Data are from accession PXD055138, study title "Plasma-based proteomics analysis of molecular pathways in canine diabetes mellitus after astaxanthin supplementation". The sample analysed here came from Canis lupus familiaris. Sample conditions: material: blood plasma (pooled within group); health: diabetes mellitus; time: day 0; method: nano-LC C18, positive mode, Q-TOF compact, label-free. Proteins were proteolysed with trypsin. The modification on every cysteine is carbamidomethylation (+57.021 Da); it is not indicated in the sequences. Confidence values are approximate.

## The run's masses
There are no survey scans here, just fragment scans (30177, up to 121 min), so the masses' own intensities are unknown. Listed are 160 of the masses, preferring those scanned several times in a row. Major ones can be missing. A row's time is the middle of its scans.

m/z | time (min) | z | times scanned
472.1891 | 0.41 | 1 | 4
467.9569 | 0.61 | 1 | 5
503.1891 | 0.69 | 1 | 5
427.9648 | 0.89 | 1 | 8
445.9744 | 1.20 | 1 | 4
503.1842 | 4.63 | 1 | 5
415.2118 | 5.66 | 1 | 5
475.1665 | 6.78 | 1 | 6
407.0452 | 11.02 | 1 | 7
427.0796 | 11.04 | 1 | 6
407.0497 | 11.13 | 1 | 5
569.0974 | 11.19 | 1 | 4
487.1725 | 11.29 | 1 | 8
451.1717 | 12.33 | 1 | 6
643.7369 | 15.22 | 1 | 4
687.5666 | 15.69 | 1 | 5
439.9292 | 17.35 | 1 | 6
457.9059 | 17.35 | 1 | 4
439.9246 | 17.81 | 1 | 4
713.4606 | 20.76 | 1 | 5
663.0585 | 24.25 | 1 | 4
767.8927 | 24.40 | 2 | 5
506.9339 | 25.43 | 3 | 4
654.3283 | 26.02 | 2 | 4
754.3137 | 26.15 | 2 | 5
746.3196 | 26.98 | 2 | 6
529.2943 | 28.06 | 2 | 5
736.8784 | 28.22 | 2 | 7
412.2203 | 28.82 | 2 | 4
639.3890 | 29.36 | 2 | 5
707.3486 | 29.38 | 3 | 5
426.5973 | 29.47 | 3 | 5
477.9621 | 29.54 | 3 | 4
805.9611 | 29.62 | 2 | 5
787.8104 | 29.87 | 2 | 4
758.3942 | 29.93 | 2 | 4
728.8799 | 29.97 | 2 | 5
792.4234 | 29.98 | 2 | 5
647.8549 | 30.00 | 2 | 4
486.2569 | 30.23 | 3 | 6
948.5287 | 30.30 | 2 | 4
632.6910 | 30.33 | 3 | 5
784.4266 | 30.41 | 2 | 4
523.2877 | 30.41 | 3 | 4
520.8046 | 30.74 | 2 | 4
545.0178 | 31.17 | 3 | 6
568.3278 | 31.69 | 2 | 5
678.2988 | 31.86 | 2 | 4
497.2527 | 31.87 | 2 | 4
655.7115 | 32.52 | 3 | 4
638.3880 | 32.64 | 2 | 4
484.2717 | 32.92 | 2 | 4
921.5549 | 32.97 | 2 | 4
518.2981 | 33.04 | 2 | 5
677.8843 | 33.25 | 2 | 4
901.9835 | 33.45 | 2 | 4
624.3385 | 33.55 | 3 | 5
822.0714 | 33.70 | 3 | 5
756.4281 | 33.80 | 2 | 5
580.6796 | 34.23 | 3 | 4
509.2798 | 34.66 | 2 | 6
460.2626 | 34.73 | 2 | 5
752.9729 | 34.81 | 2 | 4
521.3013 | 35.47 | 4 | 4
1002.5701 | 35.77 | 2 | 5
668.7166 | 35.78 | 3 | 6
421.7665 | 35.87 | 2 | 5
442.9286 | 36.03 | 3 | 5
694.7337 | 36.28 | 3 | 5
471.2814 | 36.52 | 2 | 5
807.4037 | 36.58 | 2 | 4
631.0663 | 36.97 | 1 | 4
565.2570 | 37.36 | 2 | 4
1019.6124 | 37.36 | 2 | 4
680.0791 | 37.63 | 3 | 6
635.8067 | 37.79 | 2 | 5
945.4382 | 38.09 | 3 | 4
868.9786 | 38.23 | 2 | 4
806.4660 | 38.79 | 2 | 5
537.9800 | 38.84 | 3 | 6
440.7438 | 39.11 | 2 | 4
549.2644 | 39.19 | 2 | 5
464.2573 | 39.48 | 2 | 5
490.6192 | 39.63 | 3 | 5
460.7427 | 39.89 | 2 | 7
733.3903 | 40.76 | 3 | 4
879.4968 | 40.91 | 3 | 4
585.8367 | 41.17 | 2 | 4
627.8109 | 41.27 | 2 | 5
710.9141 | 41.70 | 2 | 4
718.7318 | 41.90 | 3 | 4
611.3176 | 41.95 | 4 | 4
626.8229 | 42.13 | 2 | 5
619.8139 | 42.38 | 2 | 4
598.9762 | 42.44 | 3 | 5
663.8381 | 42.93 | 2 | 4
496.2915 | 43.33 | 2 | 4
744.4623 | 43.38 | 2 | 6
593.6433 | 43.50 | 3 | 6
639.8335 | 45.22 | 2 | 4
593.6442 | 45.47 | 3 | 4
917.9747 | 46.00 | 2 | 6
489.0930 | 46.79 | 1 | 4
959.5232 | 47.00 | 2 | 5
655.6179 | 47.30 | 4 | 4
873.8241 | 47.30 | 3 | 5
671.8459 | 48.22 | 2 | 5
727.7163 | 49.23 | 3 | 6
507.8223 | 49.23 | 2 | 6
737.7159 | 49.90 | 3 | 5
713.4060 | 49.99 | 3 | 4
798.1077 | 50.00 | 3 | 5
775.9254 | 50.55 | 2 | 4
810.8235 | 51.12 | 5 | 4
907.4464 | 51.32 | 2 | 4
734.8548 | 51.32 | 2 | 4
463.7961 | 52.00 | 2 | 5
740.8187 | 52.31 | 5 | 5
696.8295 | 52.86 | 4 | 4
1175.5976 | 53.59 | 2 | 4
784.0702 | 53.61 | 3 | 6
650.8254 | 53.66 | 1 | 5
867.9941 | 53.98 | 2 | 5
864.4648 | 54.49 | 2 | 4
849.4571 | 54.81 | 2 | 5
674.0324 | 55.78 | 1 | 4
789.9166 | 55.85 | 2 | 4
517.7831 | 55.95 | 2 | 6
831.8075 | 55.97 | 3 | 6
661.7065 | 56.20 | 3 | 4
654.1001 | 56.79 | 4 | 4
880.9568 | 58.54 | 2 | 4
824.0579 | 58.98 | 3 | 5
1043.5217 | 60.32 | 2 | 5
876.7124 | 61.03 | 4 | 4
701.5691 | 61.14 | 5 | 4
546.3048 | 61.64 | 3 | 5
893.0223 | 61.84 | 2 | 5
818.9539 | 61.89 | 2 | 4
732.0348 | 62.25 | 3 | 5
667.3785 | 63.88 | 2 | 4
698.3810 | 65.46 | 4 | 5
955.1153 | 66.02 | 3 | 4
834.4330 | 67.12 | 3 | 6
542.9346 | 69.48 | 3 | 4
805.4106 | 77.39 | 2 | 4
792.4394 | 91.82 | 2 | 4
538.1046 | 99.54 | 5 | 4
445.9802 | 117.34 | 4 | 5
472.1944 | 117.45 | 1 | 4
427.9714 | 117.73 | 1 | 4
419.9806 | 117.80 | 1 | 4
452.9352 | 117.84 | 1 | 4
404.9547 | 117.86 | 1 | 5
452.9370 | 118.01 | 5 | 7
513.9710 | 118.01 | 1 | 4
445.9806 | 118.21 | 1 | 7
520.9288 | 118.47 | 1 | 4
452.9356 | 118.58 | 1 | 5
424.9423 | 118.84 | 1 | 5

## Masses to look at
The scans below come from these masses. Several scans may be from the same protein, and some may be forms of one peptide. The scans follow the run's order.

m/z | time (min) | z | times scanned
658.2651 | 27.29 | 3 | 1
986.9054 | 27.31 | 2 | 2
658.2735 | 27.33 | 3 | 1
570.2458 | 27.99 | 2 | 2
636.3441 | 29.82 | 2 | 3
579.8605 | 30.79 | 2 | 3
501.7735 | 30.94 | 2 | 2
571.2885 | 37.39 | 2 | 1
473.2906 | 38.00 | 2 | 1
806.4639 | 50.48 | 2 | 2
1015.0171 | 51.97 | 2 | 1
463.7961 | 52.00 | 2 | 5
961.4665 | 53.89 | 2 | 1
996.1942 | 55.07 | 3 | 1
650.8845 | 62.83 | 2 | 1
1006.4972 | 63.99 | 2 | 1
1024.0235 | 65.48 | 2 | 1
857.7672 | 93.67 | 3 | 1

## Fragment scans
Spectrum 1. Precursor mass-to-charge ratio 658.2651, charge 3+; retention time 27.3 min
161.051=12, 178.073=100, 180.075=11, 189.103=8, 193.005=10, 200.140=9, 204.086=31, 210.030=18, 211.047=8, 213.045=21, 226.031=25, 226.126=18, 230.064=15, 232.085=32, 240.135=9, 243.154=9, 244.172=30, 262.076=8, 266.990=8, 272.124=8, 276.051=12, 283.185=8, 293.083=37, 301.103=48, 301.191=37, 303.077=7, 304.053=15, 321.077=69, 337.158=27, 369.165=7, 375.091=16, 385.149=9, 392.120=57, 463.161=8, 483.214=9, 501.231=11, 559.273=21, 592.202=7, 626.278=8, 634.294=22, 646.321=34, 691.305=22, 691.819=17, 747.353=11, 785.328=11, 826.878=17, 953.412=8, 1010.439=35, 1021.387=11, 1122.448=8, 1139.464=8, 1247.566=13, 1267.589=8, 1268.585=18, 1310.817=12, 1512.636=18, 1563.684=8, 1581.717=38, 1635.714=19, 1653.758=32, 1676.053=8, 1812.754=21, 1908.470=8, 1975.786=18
Identified fragments: 244.172 [y2], 301.191 [y3], 559.273 [y5], 646.321 [y6], 953.412 [y8], 1010.439 [y9], 1139.464 [y10], 1267.589 [y11], 634.294 [y11 2+], 691.305 [y12 2+], 1581.717 [y14], 826.878 [y15 2+], 1812.754 [y16], 321.077 [b2], 392.120 [b3], 463.161 [b4], 592.202 [b5], 283.185 [y3-H2O], 1122.448 [y10-NH3], 747.353 [y13-NH3 2+], 1563.684 [y14-H2O], 1635.714 [y15-NH3], 293.083 [a2], 243.154 [internal-NK], 272.124 [internal-AAE], 501.231 [internal-ENKE]
Shortlist:
1. CCAAENKEGCFSEEGPK (fairly high)
Source protein: Albumin (ALB, P49822)

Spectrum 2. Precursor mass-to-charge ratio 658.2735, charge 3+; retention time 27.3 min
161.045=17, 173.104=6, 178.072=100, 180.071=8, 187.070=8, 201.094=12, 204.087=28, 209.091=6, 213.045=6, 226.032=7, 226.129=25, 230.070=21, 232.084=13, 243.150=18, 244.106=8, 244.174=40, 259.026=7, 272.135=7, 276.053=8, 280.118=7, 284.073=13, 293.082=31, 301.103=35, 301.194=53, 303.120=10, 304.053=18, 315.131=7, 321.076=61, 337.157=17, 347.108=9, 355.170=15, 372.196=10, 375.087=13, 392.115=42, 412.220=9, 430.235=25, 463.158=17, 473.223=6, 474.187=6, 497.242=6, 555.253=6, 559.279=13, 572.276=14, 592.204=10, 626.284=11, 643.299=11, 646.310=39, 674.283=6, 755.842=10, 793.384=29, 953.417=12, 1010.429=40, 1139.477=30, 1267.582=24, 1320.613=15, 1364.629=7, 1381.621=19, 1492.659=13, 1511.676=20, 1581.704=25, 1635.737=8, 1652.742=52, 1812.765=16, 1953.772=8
The same precursor as scan 1 and at about the same time. Shared peaks include scan 1's y5, y6, y8, y9, y10, y11, y14 and y16.
Identified fragments: 244.174 [y2], 301.194 [y3], 430.235 [y4], 559.279 [y5], 646.310 [y6], 793.384 [y7], 953.417 [y8], 1010.429 [y9], 1139.477 [y10], 1267.582 [y11], 1381.621 [y12], 755.842 [y13 2+], 1581.704 [y14], 1652.742 [y15], 1812.765 [y16], 321.076 [b2], 392.115 [b3], 463.158 [b4], 592.204 [b5], 412.220 [y4-H2O], 1364.629 [y12-NH3], 1492.659 [y13-H2O], 1635.737 [y15-NH3], 293.082 [a2], 187.070 [internal-EG], 243.150 [internal-NK], 303.120 [internal-CAA], 315.131 [internal-AEN], 347.108 [internal-EGC], 372.196 [internal-ENK]
Shortlist:
1. CCAAENKEGCFSEEGPK (high)
Source protein: Albumin (ALB, P49822)

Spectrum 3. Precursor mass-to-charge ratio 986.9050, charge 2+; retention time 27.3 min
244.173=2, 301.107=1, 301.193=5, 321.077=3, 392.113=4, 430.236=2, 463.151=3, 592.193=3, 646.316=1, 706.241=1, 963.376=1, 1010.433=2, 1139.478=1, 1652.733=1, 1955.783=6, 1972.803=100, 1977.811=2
Same neutral mass as scan 2, at another charge and at about the same time. Recurring here: scan 2's b5, y2, y3, y4, y6, y9, y10 and y15.
Identified fragments: 244.173 [y2], 301.193 [y3], 430.236 [y4], 646.316 [y6], 1010.433 [y9], 1139.478 [y10], 1652.733 [y15], 321.077 [b2], 392.113 [b3], 463.151 [b4], 592.193 [b5], 706.241 [b6], 963.376 [b8], 1972.803 [parent]
Shortlist:
1. CCAAENKEGCFSEEGPK (high)
Source protein: Albumin (ALB, P49822)

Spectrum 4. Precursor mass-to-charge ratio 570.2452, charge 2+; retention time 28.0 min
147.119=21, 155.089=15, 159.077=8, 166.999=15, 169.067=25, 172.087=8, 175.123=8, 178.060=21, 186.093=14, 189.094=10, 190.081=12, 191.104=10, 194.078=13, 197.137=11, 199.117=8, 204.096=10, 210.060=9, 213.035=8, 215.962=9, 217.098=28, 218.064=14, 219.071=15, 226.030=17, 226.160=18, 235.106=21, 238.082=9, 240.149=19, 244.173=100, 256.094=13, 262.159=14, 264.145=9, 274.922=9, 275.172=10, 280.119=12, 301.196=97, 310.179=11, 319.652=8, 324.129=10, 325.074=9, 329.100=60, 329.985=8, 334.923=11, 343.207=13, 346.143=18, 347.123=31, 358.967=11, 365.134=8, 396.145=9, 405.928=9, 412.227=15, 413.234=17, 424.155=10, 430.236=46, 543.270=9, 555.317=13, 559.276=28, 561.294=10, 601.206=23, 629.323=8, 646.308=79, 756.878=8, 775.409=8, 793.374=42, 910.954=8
Compared with scan 1, the neutral mass is about 833.30 Da lighter. Shared peaks include scan 1's y2, y3, y5 and y6.
Identified fragments: 147.119 [y1], 244.173 [y2], 301.196 [y3], 430.236 [y4], 559.276 [y5], 646.308 [y6], 793.374 [y7], 226.160 [y2-H2O], 412.227 [y4-H2O], 169.067 [b2-H2O], 329.100 [b3-H2O], 159.077 [a2], 217.098 [internal-FS-H2O], 218.064 [internal-GC], 235.106 [internal-FS], 365.134 [internal-GCF]
Shortlist:
1. EGCFSEEGPK (high)
Source protein: Albumin (ALB, P49822)

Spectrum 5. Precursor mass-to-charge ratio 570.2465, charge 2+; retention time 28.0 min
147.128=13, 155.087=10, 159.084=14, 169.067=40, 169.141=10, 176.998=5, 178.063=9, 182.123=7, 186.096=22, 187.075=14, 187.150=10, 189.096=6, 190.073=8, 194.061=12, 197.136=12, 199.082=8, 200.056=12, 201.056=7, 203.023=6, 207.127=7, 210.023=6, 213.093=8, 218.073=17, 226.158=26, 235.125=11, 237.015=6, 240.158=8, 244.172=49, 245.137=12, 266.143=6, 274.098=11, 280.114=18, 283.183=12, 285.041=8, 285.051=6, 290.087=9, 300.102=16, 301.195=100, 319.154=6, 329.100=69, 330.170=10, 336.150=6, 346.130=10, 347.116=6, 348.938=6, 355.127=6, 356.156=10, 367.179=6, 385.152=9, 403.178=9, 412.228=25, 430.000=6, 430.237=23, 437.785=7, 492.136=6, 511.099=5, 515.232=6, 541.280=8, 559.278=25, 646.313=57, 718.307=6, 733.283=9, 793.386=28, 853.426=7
The same precursor as scan 4 and at about the same time. Recurring here: scan 4's y2, y3, y4, y5, y6 and y7.
Identified fragments: 244.172 [y2], 301.195 [y3], 430.237 [y4], 559.278 [y5], 646.313 [y6], 793.386 [y7], 187.075 [b2], 347.116 [b3], 226.158 [y2-H2O], 283.183 [y3-H2O], 412.228 [y4-H2O], 541.280 [y5-H2O], 169.067 [b2-H2O], 329.100 [b3-H2O], 159.084 [a2], 155.087 [internal-GP], 346.130 [internal-SEE]
Shortlist:
1. EGCFSEEGPK (high)
Source protein: Albumin (ALB, P49822)

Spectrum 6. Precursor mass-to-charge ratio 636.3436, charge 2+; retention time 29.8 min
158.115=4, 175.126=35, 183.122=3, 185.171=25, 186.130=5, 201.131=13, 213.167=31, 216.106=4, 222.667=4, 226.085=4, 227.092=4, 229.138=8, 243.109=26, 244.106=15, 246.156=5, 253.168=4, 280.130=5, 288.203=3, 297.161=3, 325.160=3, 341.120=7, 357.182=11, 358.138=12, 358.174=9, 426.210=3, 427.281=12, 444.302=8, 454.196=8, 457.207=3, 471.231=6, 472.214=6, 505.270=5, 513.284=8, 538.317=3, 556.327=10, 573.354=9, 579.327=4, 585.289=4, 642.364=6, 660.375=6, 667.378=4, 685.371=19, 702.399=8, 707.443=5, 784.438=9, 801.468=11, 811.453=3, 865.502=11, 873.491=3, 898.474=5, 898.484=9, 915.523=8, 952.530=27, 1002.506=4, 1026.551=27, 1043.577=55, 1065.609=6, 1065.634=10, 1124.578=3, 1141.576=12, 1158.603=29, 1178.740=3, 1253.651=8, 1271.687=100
Identified fragments: 573.354 [y4], 702.399 [y5], 801.468 [y6], 915.523 [y7], 1043.577 [y8], 1158.603 [y9], 357.182 [b3], 471.231 [b4], 427.281 [y3-NH3], 556.327 [y4-NH3], 685.371 [y5-NH3], 784.438 [y6-NH3], 898.484 [y7-NH3], 1026.551 [y8-NH3], 513.284 [y8-H2O 2+], 1141.576 [y9-NH3], 454.196 [b4-NH3], 1271.687 [parent], 358.138 [internal-DQN], 457.207 [internal-DQNV], 472.214 [internal-NVEE]
Shortlist:
1. IDQNVEELRR (high)
Source protein: Apolipoprotein A-IV (APOA4, E2RE76)

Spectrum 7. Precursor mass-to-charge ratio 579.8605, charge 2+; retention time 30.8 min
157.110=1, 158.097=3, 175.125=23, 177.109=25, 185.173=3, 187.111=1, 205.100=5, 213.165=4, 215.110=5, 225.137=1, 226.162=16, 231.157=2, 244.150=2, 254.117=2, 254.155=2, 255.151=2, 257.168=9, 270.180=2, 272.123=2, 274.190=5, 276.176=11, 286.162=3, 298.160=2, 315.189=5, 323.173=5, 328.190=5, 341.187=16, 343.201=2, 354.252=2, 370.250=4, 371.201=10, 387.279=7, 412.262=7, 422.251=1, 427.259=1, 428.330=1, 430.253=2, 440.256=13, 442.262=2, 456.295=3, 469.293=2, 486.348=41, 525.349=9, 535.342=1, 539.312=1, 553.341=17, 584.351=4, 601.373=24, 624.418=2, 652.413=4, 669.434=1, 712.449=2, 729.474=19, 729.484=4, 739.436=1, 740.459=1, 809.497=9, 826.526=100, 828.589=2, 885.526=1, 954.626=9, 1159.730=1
Identified fragments: 175.125 [y1], 274.190 [y2], 387.279 [y3], 486.348 [y4], 601.373 [y5], 729.474 [y6], 826.526 [y7], 954.626 [y8], 205.100 [b2], 430.253 [b4], 885.526 [b8], 157.110 [y1-H2O], 158.097 [y1-NH3], 257.168 [y2-NH3], 370.250 [y3-NH3], 584.351 [y5-NH3], 712.449 [y6-NH3], 809.497 [y7-NH3], 469.293 [y8-NH3 2+], 315.189 [b3-H2O], 328.190 [b6-H2O 2+], 177.109 [a2], 187.111 [internal-DV-CO], 213.165 [internal-VL], 215.110 [internal-DV], 226.162 [internal-KP], 276.176 [internal-FK], 341.187 [internal-PKD], 343.201 [internal-KDV], 354.252 [internal-KPK], 427.259 [internal-DVLV], 440.256 [internal-PKDV], 456.295 [internal-KDVL], 553.341 [internal-PKDVL], 652.413 [internal-PKDVLV]
Shortlist:
1. GFKPKDVLVR (high)
Source protein: Ig-like domain-containing protein (A0A8C0Q611)

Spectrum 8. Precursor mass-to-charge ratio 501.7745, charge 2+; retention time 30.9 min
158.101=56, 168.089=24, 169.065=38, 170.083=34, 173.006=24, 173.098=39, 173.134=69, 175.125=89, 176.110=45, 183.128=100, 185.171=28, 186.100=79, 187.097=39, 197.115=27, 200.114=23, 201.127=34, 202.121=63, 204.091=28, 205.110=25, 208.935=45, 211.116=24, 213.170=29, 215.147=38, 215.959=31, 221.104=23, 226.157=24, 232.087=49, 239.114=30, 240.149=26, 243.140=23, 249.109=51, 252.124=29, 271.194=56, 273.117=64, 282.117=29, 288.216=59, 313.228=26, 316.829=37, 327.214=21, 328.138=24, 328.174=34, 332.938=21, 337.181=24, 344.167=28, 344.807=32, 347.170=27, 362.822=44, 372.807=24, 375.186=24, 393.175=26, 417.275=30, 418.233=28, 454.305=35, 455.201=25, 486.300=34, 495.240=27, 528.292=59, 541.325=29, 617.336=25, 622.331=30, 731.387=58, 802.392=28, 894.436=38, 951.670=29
Identified fragments: 175.125 [y1], 288.216 [y2], 617.336 [y5], 731.387 [y6], 802.392 [y7], 201.127 [b2], 158.101 [y1-NH3], 528.292 [y4-H2O], 173.134 [a2]
Shortlist:
1. ISANAEELR (high)
Source protein: Apolipoprotein A-IV (APOA4, E2RE76)

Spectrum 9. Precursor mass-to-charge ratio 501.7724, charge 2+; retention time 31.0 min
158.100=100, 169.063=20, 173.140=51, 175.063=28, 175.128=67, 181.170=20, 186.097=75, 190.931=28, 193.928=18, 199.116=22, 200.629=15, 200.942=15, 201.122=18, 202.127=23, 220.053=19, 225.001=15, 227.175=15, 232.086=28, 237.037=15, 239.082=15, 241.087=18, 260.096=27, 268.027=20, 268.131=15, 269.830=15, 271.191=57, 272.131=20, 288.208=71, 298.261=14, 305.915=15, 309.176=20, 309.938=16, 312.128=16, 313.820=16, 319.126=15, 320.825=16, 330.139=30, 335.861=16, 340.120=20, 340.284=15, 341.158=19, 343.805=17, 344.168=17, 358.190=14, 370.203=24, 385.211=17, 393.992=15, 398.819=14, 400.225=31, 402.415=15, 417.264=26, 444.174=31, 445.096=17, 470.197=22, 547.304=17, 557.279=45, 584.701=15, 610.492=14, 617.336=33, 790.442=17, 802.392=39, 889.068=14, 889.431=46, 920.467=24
Same precursor as scan 8 and at about the same time. Recurring here: scan 8's b2, y2, y5 and y7.
Identified fragments: 288.208 [y2], 417.264 [y3], 617.336 [y5], 309.176 [y5 2+], 802.392 [y7], 889.431 [y8], 201.122 [b2], 400.225 [y3-NH3]
Shortlist:
1. ISANAEELR (high)
Source protein: Apolipoprotein A-IV (APOA4, E2RE76)

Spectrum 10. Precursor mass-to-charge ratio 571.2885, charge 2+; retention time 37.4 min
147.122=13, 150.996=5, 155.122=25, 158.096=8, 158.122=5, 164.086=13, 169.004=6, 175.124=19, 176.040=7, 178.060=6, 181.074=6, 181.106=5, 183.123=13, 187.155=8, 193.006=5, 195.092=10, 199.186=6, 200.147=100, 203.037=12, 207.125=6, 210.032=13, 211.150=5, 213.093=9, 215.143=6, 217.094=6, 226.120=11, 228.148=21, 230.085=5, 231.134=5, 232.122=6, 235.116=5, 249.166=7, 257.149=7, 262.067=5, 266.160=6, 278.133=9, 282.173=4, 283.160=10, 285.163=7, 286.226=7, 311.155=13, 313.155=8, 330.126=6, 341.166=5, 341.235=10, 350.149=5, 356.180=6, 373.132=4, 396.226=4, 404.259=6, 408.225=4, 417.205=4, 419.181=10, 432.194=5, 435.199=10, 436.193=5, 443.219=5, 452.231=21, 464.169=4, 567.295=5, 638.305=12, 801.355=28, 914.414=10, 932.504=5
Identified fragments: 175.124 [y1], 452.231 [y3], 638.305 [y5], 801.355 [y6], 914.414 [y7], 341.235 [b3], 158.096 [y1-NH3], 435.199 [y3-NH3], 200.147 [a2]
Shortlist:
1. NIIYADNYR (high)
Source protein: Immunoglobulin V-set domain-containing protein (A0A8I3PGC2)

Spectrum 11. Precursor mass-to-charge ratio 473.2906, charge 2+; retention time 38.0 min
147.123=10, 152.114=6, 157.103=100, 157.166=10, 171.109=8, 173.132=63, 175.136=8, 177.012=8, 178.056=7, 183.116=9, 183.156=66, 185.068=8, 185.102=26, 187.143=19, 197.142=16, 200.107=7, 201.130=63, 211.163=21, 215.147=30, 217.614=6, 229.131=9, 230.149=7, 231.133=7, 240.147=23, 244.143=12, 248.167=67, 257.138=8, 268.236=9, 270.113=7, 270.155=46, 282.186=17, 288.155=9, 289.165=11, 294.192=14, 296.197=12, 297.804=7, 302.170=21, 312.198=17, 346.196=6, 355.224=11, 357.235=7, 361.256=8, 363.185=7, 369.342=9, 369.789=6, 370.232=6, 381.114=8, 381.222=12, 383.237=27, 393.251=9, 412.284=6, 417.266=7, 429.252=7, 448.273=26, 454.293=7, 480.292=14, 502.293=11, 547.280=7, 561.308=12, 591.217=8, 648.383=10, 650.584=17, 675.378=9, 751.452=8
Identified fragments: 248.167 [y2], 361.256 [y3], 448.273 [y4], 648.383 [y6], 230.149 [y2-H2O], 231.133 [y2-NH3], 381.222 [b4-H2O], 480.292 [b5-H2O], 157.103 [a2], 288.155 [internal-TVS], 302.170 [internal-SIT]
Shortlist:
1. SPITVSITK (high)
Source protein: Ig-like domain-containing protein (A0A8C0Q611)

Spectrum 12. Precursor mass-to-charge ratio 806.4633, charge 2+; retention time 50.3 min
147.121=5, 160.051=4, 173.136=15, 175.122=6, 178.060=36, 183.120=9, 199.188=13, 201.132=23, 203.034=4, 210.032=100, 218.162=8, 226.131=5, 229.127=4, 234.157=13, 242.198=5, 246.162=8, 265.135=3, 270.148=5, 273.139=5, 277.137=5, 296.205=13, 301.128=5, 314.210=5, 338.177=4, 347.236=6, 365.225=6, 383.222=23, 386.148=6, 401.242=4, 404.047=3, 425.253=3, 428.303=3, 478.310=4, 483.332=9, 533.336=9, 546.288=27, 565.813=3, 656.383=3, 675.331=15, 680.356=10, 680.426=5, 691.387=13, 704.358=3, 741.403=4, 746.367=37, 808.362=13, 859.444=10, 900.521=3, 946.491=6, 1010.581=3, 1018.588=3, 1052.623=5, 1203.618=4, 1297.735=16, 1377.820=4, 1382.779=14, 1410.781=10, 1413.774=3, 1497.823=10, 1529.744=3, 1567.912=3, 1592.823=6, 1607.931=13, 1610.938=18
Identified fragments: 347.236 [y3], 533.336 [y5], 1052.623 [y9], 1297.735 [y12], 1410.781 [y13], 1497.823 [y14], 201.132 [b2], 314.210 [b3], 401.242 [b4], 1377.820 [b13], 428.303 [y4-H2O], 183.120 [b2-H2O], 296.205 [b3-H2O], 383.222 [b4-H2O], 704.358 [b7-H2O], 680.356 [b13-H2O 2+], 173.136 [a2], 1610.938 [parent]
Shortlist:
1. LSISGTYDLKSVLSK selected as M+1 (high)
Source protein: Serpin family A member 1 (SERPINA1, A0A8P0SPL0)

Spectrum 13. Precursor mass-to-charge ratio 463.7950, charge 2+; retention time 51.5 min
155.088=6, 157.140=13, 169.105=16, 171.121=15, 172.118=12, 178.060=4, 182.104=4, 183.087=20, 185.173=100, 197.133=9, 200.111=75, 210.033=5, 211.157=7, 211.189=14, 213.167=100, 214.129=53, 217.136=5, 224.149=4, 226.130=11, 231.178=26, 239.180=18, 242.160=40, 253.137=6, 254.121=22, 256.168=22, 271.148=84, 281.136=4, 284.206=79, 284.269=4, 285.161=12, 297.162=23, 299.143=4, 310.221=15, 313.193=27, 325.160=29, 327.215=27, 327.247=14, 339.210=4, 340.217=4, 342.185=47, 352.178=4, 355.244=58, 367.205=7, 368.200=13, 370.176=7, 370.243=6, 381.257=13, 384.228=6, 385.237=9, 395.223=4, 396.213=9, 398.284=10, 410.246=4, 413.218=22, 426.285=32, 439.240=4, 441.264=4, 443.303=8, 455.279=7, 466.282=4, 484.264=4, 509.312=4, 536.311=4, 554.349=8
Identified fragments: 231.178 [y2], 213.167 [b2], 284.206 [b3], 355.244 [b4], 426.285 [b5], 554.349 [b6], 185.173 [a2], 327.247 [a4], 398.284 [a5], 214.129 [internal-AAA], 242.160 [internal-VAA], 271.148 [internal-AAQ], 313.193 [internal-VAAA], 342.185 [internal-AAAQ]
Shortlist:
1. LVAAAQAALV (high)
Source protein: Albumin (ALB, P49822)

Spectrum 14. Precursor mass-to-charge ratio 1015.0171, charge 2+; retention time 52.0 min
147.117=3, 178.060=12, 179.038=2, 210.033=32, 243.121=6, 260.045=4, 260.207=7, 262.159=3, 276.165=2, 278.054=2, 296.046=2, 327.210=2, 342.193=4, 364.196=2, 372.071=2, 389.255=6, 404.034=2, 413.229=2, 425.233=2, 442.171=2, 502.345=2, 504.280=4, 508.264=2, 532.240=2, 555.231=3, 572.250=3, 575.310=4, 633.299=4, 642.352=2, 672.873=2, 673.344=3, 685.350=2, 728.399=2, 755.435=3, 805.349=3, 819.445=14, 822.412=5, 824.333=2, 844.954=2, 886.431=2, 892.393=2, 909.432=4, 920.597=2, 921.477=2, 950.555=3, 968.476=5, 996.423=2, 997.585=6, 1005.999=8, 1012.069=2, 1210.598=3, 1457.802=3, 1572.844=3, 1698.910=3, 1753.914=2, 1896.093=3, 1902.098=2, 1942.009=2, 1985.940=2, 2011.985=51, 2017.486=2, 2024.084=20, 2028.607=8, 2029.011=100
Identified fragments: 147.117 [y1], 260.207 [y2], 389.255 [y3], 504.280 [y4], 575.310 [y5], 819.445 [y7], 672.873 [y12 2+], 1457.802 [y13], 1572.844 [y14], 243.121 [b2], 342.193 [b3], 572.250 [b5], 685.350 [b6], 822.412 [b7], 909.432 [b8], 1210.598 [b11], 555.231 [b5-NH3], 805.349 [b7-NH3], 892.393 [b8-NH3], 1005.999 [parent-H2O 2+]
Shortlist:
1. QNVDDLHSSLTPFADELK (high)
Source protein: Apolipoprotein A-IV (APOA4, E2RE76)

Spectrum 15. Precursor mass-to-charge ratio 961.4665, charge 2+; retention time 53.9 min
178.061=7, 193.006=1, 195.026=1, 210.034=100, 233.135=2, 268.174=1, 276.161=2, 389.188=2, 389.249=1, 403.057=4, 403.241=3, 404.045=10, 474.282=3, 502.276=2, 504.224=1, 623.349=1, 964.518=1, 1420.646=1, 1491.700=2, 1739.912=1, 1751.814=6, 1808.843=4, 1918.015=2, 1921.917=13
Identified fragments: 276.161 [y2], 389.249 [y3], 623.349 [y5], 1420.646 [y12], 1491.700 [y13], 1751.814 [y15], 1808.843 [y16], 268.174 [b3], 502.276 [b5], 474.282 [a5], 1921.917 [parent]
Shortlist:
1. LGPYAGDMEDHLSFLEK (fairly high)
Source protein: Apolipoprotein A-IV (APOA4, E2RE76)

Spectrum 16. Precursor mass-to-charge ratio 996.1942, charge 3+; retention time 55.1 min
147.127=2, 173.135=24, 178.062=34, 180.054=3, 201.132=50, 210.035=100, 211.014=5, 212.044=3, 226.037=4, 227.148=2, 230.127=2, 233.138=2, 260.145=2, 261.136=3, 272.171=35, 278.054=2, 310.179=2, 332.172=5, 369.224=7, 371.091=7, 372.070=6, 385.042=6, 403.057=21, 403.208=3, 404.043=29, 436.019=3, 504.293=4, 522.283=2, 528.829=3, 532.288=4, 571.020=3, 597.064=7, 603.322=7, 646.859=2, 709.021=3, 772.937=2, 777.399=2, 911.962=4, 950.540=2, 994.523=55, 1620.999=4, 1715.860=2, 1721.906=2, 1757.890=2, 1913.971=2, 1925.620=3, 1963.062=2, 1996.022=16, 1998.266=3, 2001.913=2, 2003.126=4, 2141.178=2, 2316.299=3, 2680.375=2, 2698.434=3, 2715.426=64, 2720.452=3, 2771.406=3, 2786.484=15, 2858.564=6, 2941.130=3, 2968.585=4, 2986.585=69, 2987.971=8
Identified fragments: 646.859 [y11 2+], 1913.971 [y16], 2141.178 [y18], 2715.426 [y23], 2786.484 [y24], 201.132 [b2], 272.171 [b3], 369.224 [b4], 532.288 [b5], 603.322 [b6], 911.962 [b16 2+], 2698.434 [y23-NH3], 173.135 [a2], 504.293 [a5], 2986.585 [parent], 403.208 [internal-APYA]
Shortlist:
1. SLAPYAQDVQEKLNHQLEGLAFQMKK (fairly high)
Source protein: Apolipoprotein A-IV (APOA4, E2RE76)

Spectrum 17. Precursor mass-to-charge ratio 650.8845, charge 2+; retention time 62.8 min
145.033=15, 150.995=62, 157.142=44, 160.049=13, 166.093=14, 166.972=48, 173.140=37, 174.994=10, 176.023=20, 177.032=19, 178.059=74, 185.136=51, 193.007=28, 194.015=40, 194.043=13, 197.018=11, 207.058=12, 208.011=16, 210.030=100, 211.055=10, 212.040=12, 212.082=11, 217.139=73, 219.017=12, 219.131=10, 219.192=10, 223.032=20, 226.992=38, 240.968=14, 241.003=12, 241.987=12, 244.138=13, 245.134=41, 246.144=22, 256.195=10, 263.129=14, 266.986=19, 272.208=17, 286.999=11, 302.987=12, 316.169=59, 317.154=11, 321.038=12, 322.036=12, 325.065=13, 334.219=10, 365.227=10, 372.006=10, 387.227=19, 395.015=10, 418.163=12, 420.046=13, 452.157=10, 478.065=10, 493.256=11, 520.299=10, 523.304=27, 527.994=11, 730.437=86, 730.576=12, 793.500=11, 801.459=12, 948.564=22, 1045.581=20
Identified fragments: 520.299 [y4], 730.437 [y6], 801.459 [y7], 948.564 [y8], 1045.581 [y9], 523.304 [y9 2+], 185.136 [b2], 157.142 [a2]
Shortlist:
1. ALAPFAPITFPR (high)
Source protein: Angiotensinogen (AGT, A0A8C0NFU3)

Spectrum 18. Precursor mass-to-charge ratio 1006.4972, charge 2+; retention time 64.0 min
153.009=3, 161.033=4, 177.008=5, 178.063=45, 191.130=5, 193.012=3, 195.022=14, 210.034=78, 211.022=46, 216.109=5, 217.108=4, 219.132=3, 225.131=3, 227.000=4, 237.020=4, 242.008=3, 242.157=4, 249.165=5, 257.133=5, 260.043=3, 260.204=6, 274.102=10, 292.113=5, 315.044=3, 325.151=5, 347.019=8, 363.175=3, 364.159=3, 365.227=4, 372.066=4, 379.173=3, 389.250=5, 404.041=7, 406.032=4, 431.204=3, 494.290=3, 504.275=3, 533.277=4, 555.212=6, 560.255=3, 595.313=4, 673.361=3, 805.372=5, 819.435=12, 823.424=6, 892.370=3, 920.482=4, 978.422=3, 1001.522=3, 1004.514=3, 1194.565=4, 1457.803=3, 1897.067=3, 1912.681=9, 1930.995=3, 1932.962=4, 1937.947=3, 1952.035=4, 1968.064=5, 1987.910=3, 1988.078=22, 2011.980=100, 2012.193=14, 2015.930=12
Against scan 14, the neutral mass is about 17.04 Da lighter. Recurring here: scan 14's y2, y3, y4, y7 and y13. Moved by the same mass: scan 14's b3 to 325.151, b5 to 555.212, b7 to 805.372.
Identified fragments: 260.204 [y2], 389.250 [y3], 504.275 [y4], 819.435 [y7], 920.482 [y8], 1457.803 [y13], 325.151 [b3], 555.212 [b5], 805.372 [b7], 892.370 [b8], 595.313 [y11-H2O 2+], 2011.980 [parent]
Shortlist:
1. [Gln->pyro-Glu]-QNVDDLHSSLTPFADELK (fairly high)
Source protein: Apolipoprotein A-IV (APOA4, E2RE76)

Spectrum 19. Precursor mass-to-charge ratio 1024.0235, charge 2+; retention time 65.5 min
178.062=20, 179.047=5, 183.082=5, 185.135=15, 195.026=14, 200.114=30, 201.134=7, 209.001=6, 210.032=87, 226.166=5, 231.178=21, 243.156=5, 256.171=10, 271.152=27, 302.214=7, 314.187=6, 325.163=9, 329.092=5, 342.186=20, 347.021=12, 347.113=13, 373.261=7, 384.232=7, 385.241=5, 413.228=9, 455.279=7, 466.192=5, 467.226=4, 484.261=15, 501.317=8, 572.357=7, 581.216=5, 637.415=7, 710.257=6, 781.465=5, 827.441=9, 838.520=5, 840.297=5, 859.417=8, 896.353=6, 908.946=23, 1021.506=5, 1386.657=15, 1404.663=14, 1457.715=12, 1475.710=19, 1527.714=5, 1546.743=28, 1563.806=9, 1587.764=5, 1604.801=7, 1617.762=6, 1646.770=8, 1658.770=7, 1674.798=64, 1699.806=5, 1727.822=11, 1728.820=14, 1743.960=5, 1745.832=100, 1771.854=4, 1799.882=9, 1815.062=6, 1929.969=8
Compared with scan 13, this peptide measures about 1120.46 Da heavier. Recurring here: that scan's y2. Moved by the same mass: scan 13's b3 to 1404.663 (b13 here), b4 to 1475.710 (b14 here), b5 to 1546.743 (b15 here), b6 to 1674.798 (b16 here).
Identified fragments: 231.178 [y2], 302.214 [y3], 373.261 [y4], 501.317 [y5], 572.357 [y6], 347.113 [b3], 581.216 [b5], 710.257 [b6], 896.353 [b8], 1404.663 [b13], 1475.710 [b14], 1546.743 [b15], 1674.798 [b16], 1745.832 [b17], 908.946 [b18 2+], 1929.969 [b19], 329.092 [b3-H2O], 1386.657 [b13-H2O], 1457.715 [b14-H2O], 1727.822 [b17-H2O], 1728.820 [b17-NH3], 1799.882 [b18-NH3], 185.135 [internal-AL], 256.171 [internal-AAL], 342.186 [internal-AAAQ], 384.232 [internal-QAAL]
Shortlist:
1. EGCFSEEGPKLVAAAQAALV (high)
Source protein: Albumin (ALB, P49822)

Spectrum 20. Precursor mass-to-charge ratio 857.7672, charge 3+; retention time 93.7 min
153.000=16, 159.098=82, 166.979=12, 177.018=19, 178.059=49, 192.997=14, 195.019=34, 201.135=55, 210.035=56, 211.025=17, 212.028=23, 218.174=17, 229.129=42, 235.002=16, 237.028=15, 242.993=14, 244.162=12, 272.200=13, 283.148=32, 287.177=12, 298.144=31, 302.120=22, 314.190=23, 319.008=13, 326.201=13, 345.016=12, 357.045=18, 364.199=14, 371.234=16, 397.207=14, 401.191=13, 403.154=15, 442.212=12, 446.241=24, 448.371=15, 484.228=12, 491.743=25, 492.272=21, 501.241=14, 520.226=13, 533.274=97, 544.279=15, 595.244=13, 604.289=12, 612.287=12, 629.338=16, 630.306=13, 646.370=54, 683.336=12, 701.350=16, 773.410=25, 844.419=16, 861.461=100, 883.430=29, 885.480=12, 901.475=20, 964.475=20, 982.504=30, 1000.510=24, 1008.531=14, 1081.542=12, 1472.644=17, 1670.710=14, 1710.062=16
Identified fragments: 446.241 [y4], 533.274 [y5], 646.370 [y6], 861.461 [y8], 1008.531 [y9], 229.129 [b2], 1000.510 [b10], 314.190 [y3-H2O], 629.338 [y6-NH3], 844.419 [y8-NH3], 298.144 [b3-H2O], 612.287 [b6-H2O], 883.430 [b9-H2O], 982.504 [b10-H2O], 1081.542 [b11-H2O], 371.234 [internal-VATV], 401.191 [internal-VWD]
Shortlist:
1. EVSADQVATVVWDYFSQLSNNAK (fairly high)
Source protein: Apolipoprotein A-IV (APOA4, E2RE76)

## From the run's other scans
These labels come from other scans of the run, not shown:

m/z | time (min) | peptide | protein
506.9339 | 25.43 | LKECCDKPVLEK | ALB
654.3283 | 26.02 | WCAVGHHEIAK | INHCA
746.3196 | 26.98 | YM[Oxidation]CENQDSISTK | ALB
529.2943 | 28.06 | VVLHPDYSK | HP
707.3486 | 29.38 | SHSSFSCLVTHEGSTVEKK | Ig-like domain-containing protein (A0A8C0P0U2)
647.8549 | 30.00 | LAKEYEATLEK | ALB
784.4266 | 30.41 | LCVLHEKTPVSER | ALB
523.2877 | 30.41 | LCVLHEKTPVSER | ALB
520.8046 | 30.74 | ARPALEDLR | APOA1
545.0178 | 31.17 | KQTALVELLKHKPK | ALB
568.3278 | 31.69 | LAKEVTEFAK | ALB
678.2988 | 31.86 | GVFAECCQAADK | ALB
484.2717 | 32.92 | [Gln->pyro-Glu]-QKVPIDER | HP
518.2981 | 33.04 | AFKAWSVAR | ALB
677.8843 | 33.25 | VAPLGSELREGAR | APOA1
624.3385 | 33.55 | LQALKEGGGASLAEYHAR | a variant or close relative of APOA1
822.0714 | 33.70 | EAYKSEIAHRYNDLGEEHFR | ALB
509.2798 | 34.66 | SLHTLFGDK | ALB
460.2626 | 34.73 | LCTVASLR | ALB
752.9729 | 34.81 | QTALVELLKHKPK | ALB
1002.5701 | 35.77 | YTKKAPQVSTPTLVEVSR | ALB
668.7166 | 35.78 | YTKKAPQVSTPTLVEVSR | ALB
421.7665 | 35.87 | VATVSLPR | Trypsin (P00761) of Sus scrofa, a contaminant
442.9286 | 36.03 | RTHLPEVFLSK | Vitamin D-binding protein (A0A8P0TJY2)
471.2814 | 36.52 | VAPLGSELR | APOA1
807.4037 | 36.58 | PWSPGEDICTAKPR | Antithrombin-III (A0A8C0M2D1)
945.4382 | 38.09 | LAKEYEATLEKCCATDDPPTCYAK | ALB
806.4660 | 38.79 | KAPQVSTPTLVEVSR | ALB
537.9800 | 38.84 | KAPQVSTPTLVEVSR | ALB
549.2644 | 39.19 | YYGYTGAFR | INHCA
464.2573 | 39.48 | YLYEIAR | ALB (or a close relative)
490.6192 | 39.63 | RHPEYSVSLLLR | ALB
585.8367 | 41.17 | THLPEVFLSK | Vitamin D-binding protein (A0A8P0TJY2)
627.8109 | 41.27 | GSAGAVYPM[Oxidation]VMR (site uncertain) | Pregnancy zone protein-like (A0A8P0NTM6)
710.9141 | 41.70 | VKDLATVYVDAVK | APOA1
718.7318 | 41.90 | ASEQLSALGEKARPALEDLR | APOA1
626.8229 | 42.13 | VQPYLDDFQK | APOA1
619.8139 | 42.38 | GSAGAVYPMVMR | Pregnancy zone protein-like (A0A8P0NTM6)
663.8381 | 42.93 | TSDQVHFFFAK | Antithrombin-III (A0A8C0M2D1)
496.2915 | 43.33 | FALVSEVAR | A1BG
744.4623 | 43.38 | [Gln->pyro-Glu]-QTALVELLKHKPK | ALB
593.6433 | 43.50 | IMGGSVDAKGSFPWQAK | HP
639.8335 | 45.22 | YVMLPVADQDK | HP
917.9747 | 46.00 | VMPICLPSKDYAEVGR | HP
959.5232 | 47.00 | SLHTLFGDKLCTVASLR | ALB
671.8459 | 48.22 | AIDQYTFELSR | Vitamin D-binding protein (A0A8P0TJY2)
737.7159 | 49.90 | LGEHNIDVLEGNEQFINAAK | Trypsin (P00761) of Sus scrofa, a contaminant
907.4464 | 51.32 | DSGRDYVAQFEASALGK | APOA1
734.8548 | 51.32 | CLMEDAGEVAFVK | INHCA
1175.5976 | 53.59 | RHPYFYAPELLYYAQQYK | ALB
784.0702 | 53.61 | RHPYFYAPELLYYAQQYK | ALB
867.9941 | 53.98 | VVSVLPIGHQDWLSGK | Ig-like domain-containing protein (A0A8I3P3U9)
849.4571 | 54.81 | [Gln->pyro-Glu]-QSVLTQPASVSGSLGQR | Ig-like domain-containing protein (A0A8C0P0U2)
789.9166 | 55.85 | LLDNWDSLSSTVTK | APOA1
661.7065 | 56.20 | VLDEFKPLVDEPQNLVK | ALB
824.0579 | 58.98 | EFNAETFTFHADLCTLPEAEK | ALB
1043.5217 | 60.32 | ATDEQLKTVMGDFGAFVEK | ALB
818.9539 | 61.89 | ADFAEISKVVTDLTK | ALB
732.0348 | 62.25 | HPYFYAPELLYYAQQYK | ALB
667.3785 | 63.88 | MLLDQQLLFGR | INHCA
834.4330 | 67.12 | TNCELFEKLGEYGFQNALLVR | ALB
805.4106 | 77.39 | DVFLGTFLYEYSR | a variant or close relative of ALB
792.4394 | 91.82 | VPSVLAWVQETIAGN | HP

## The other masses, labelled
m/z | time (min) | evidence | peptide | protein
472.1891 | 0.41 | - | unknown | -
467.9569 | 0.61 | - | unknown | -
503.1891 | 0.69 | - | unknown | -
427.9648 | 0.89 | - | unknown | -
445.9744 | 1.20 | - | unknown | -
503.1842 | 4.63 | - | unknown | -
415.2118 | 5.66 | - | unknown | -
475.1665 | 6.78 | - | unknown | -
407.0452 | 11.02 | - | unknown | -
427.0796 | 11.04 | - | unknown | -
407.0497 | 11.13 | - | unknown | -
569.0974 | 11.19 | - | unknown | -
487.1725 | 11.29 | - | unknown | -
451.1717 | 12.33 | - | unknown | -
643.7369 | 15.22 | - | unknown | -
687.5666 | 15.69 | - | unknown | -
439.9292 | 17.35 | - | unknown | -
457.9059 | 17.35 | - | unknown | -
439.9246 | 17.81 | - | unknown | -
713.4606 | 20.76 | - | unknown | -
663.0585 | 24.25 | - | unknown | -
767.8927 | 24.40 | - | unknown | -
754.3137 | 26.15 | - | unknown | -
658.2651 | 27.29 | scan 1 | CCAAENKEGCFSEEGPK | ALB
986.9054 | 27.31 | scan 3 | CCAAENKEGCFSEEGPK | ALB
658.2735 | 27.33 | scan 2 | CCAAENKEGCFSEEGPK | ALB
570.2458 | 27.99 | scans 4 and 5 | EGCFSEEGPK | ALB
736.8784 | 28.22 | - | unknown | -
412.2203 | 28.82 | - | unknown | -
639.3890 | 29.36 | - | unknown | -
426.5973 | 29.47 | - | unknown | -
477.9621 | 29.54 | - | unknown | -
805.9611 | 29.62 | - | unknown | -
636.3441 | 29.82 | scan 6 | IDQNVEELRR | APOA4
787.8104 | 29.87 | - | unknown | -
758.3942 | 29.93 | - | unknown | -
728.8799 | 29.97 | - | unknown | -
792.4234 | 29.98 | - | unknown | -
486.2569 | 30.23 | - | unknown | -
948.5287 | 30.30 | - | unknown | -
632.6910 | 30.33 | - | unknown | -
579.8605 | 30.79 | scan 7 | GFKPKDVLVR | Ig-like domain-containing protein (A0A8C0Q611)
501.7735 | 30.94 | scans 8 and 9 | ISANAEELR | APOA4
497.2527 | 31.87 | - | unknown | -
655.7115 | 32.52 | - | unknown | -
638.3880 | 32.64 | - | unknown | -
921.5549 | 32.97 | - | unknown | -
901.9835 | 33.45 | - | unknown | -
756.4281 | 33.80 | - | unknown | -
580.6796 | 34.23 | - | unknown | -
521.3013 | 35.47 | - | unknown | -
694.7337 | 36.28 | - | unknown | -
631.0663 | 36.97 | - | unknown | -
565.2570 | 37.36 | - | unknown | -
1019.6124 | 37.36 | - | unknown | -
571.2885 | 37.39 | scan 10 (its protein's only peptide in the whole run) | NIIYADNYR | Immunoglobulin V-set domain-containing protein (A0A8I3PGC2) (rests on one peptide)
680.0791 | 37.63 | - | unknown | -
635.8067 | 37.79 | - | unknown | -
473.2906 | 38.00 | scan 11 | SPITVSITK | Ig-like domain-containing protein (A0A8C0Q611)
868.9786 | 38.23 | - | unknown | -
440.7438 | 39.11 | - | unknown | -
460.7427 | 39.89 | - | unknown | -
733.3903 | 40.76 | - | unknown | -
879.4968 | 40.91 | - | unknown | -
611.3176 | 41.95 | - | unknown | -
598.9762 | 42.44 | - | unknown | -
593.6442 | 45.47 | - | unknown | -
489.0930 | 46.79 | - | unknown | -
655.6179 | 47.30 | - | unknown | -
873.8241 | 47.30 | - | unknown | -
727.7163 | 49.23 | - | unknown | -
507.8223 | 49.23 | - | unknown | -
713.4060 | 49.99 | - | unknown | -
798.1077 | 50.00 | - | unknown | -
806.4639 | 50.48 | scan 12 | LSISGTYDLKSVLSK selected as M+1 | SERPINA1
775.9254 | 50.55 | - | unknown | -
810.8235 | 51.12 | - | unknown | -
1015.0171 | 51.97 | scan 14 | QNVDDLHSSLTPFADELK | APOA4
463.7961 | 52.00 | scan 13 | LVAAAQAALV | ALB
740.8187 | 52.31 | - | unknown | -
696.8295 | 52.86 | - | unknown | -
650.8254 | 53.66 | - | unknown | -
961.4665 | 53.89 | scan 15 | LGPYAGDMEDHLSFLEK | APOA4
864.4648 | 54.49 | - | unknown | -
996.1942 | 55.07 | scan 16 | SLAPYAQDVQEKLNHQLEGLAFQMKK | APOA4
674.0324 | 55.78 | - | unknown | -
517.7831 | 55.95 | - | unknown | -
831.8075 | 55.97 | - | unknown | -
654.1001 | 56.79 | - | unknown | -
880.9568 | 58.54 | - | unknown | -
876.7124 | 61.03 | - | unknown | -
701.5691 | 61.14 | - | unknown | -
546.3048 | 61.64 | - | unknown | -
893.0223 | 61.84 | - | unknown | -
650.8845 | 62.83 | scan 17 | ALAPFAPITFPR | AGT
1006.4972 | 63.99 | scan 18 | [Gln->pyro-Glu]-QNVDDLHSSLTPFADELK | APOA4
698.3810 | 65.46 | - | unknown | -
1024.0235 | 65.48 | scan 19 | EGCFSEEGPKLVAAAQAALV | ALB
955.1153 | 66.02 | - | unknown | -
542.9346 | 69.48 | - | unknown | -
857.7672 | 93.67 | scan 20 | EVSADQVATVVWDYFSQLSNNAK | APOA4
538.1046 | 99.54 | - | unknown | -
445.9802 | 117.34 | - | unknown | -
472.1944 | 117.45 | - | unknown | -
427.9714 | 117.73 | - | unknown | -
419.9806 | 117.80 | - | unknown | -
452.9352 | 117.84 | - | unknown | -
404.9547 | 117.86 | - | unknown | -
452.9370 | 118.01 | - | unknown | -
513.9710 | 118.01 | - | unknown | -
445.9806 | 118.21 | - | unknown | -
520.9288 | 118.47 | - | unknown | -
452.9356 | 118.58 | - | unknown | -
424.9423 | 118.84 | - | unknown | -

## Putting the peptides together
- Scans 1, 2, 3, 4, 5, 13 and 19: 4 peptides of Albumin (ALB, P49822). These scans cover residues 582-608 of its 608 residues.
- Scans 6, 8, 9, 14, 15, 16, 18 and 20: 6 peptides of Apolipoprotein A-IV (APOA4, E2RE76). These scans cover residues 21-43, 164-181, 206-241, 250-258 and 323-339 of its 378 residues.
- Scans 7 and 11: 2 peptides of Ig-like domain-containing protein (A0A8C0Q611). These scans cover residues 313-321 and 354-363 of its 452 residues.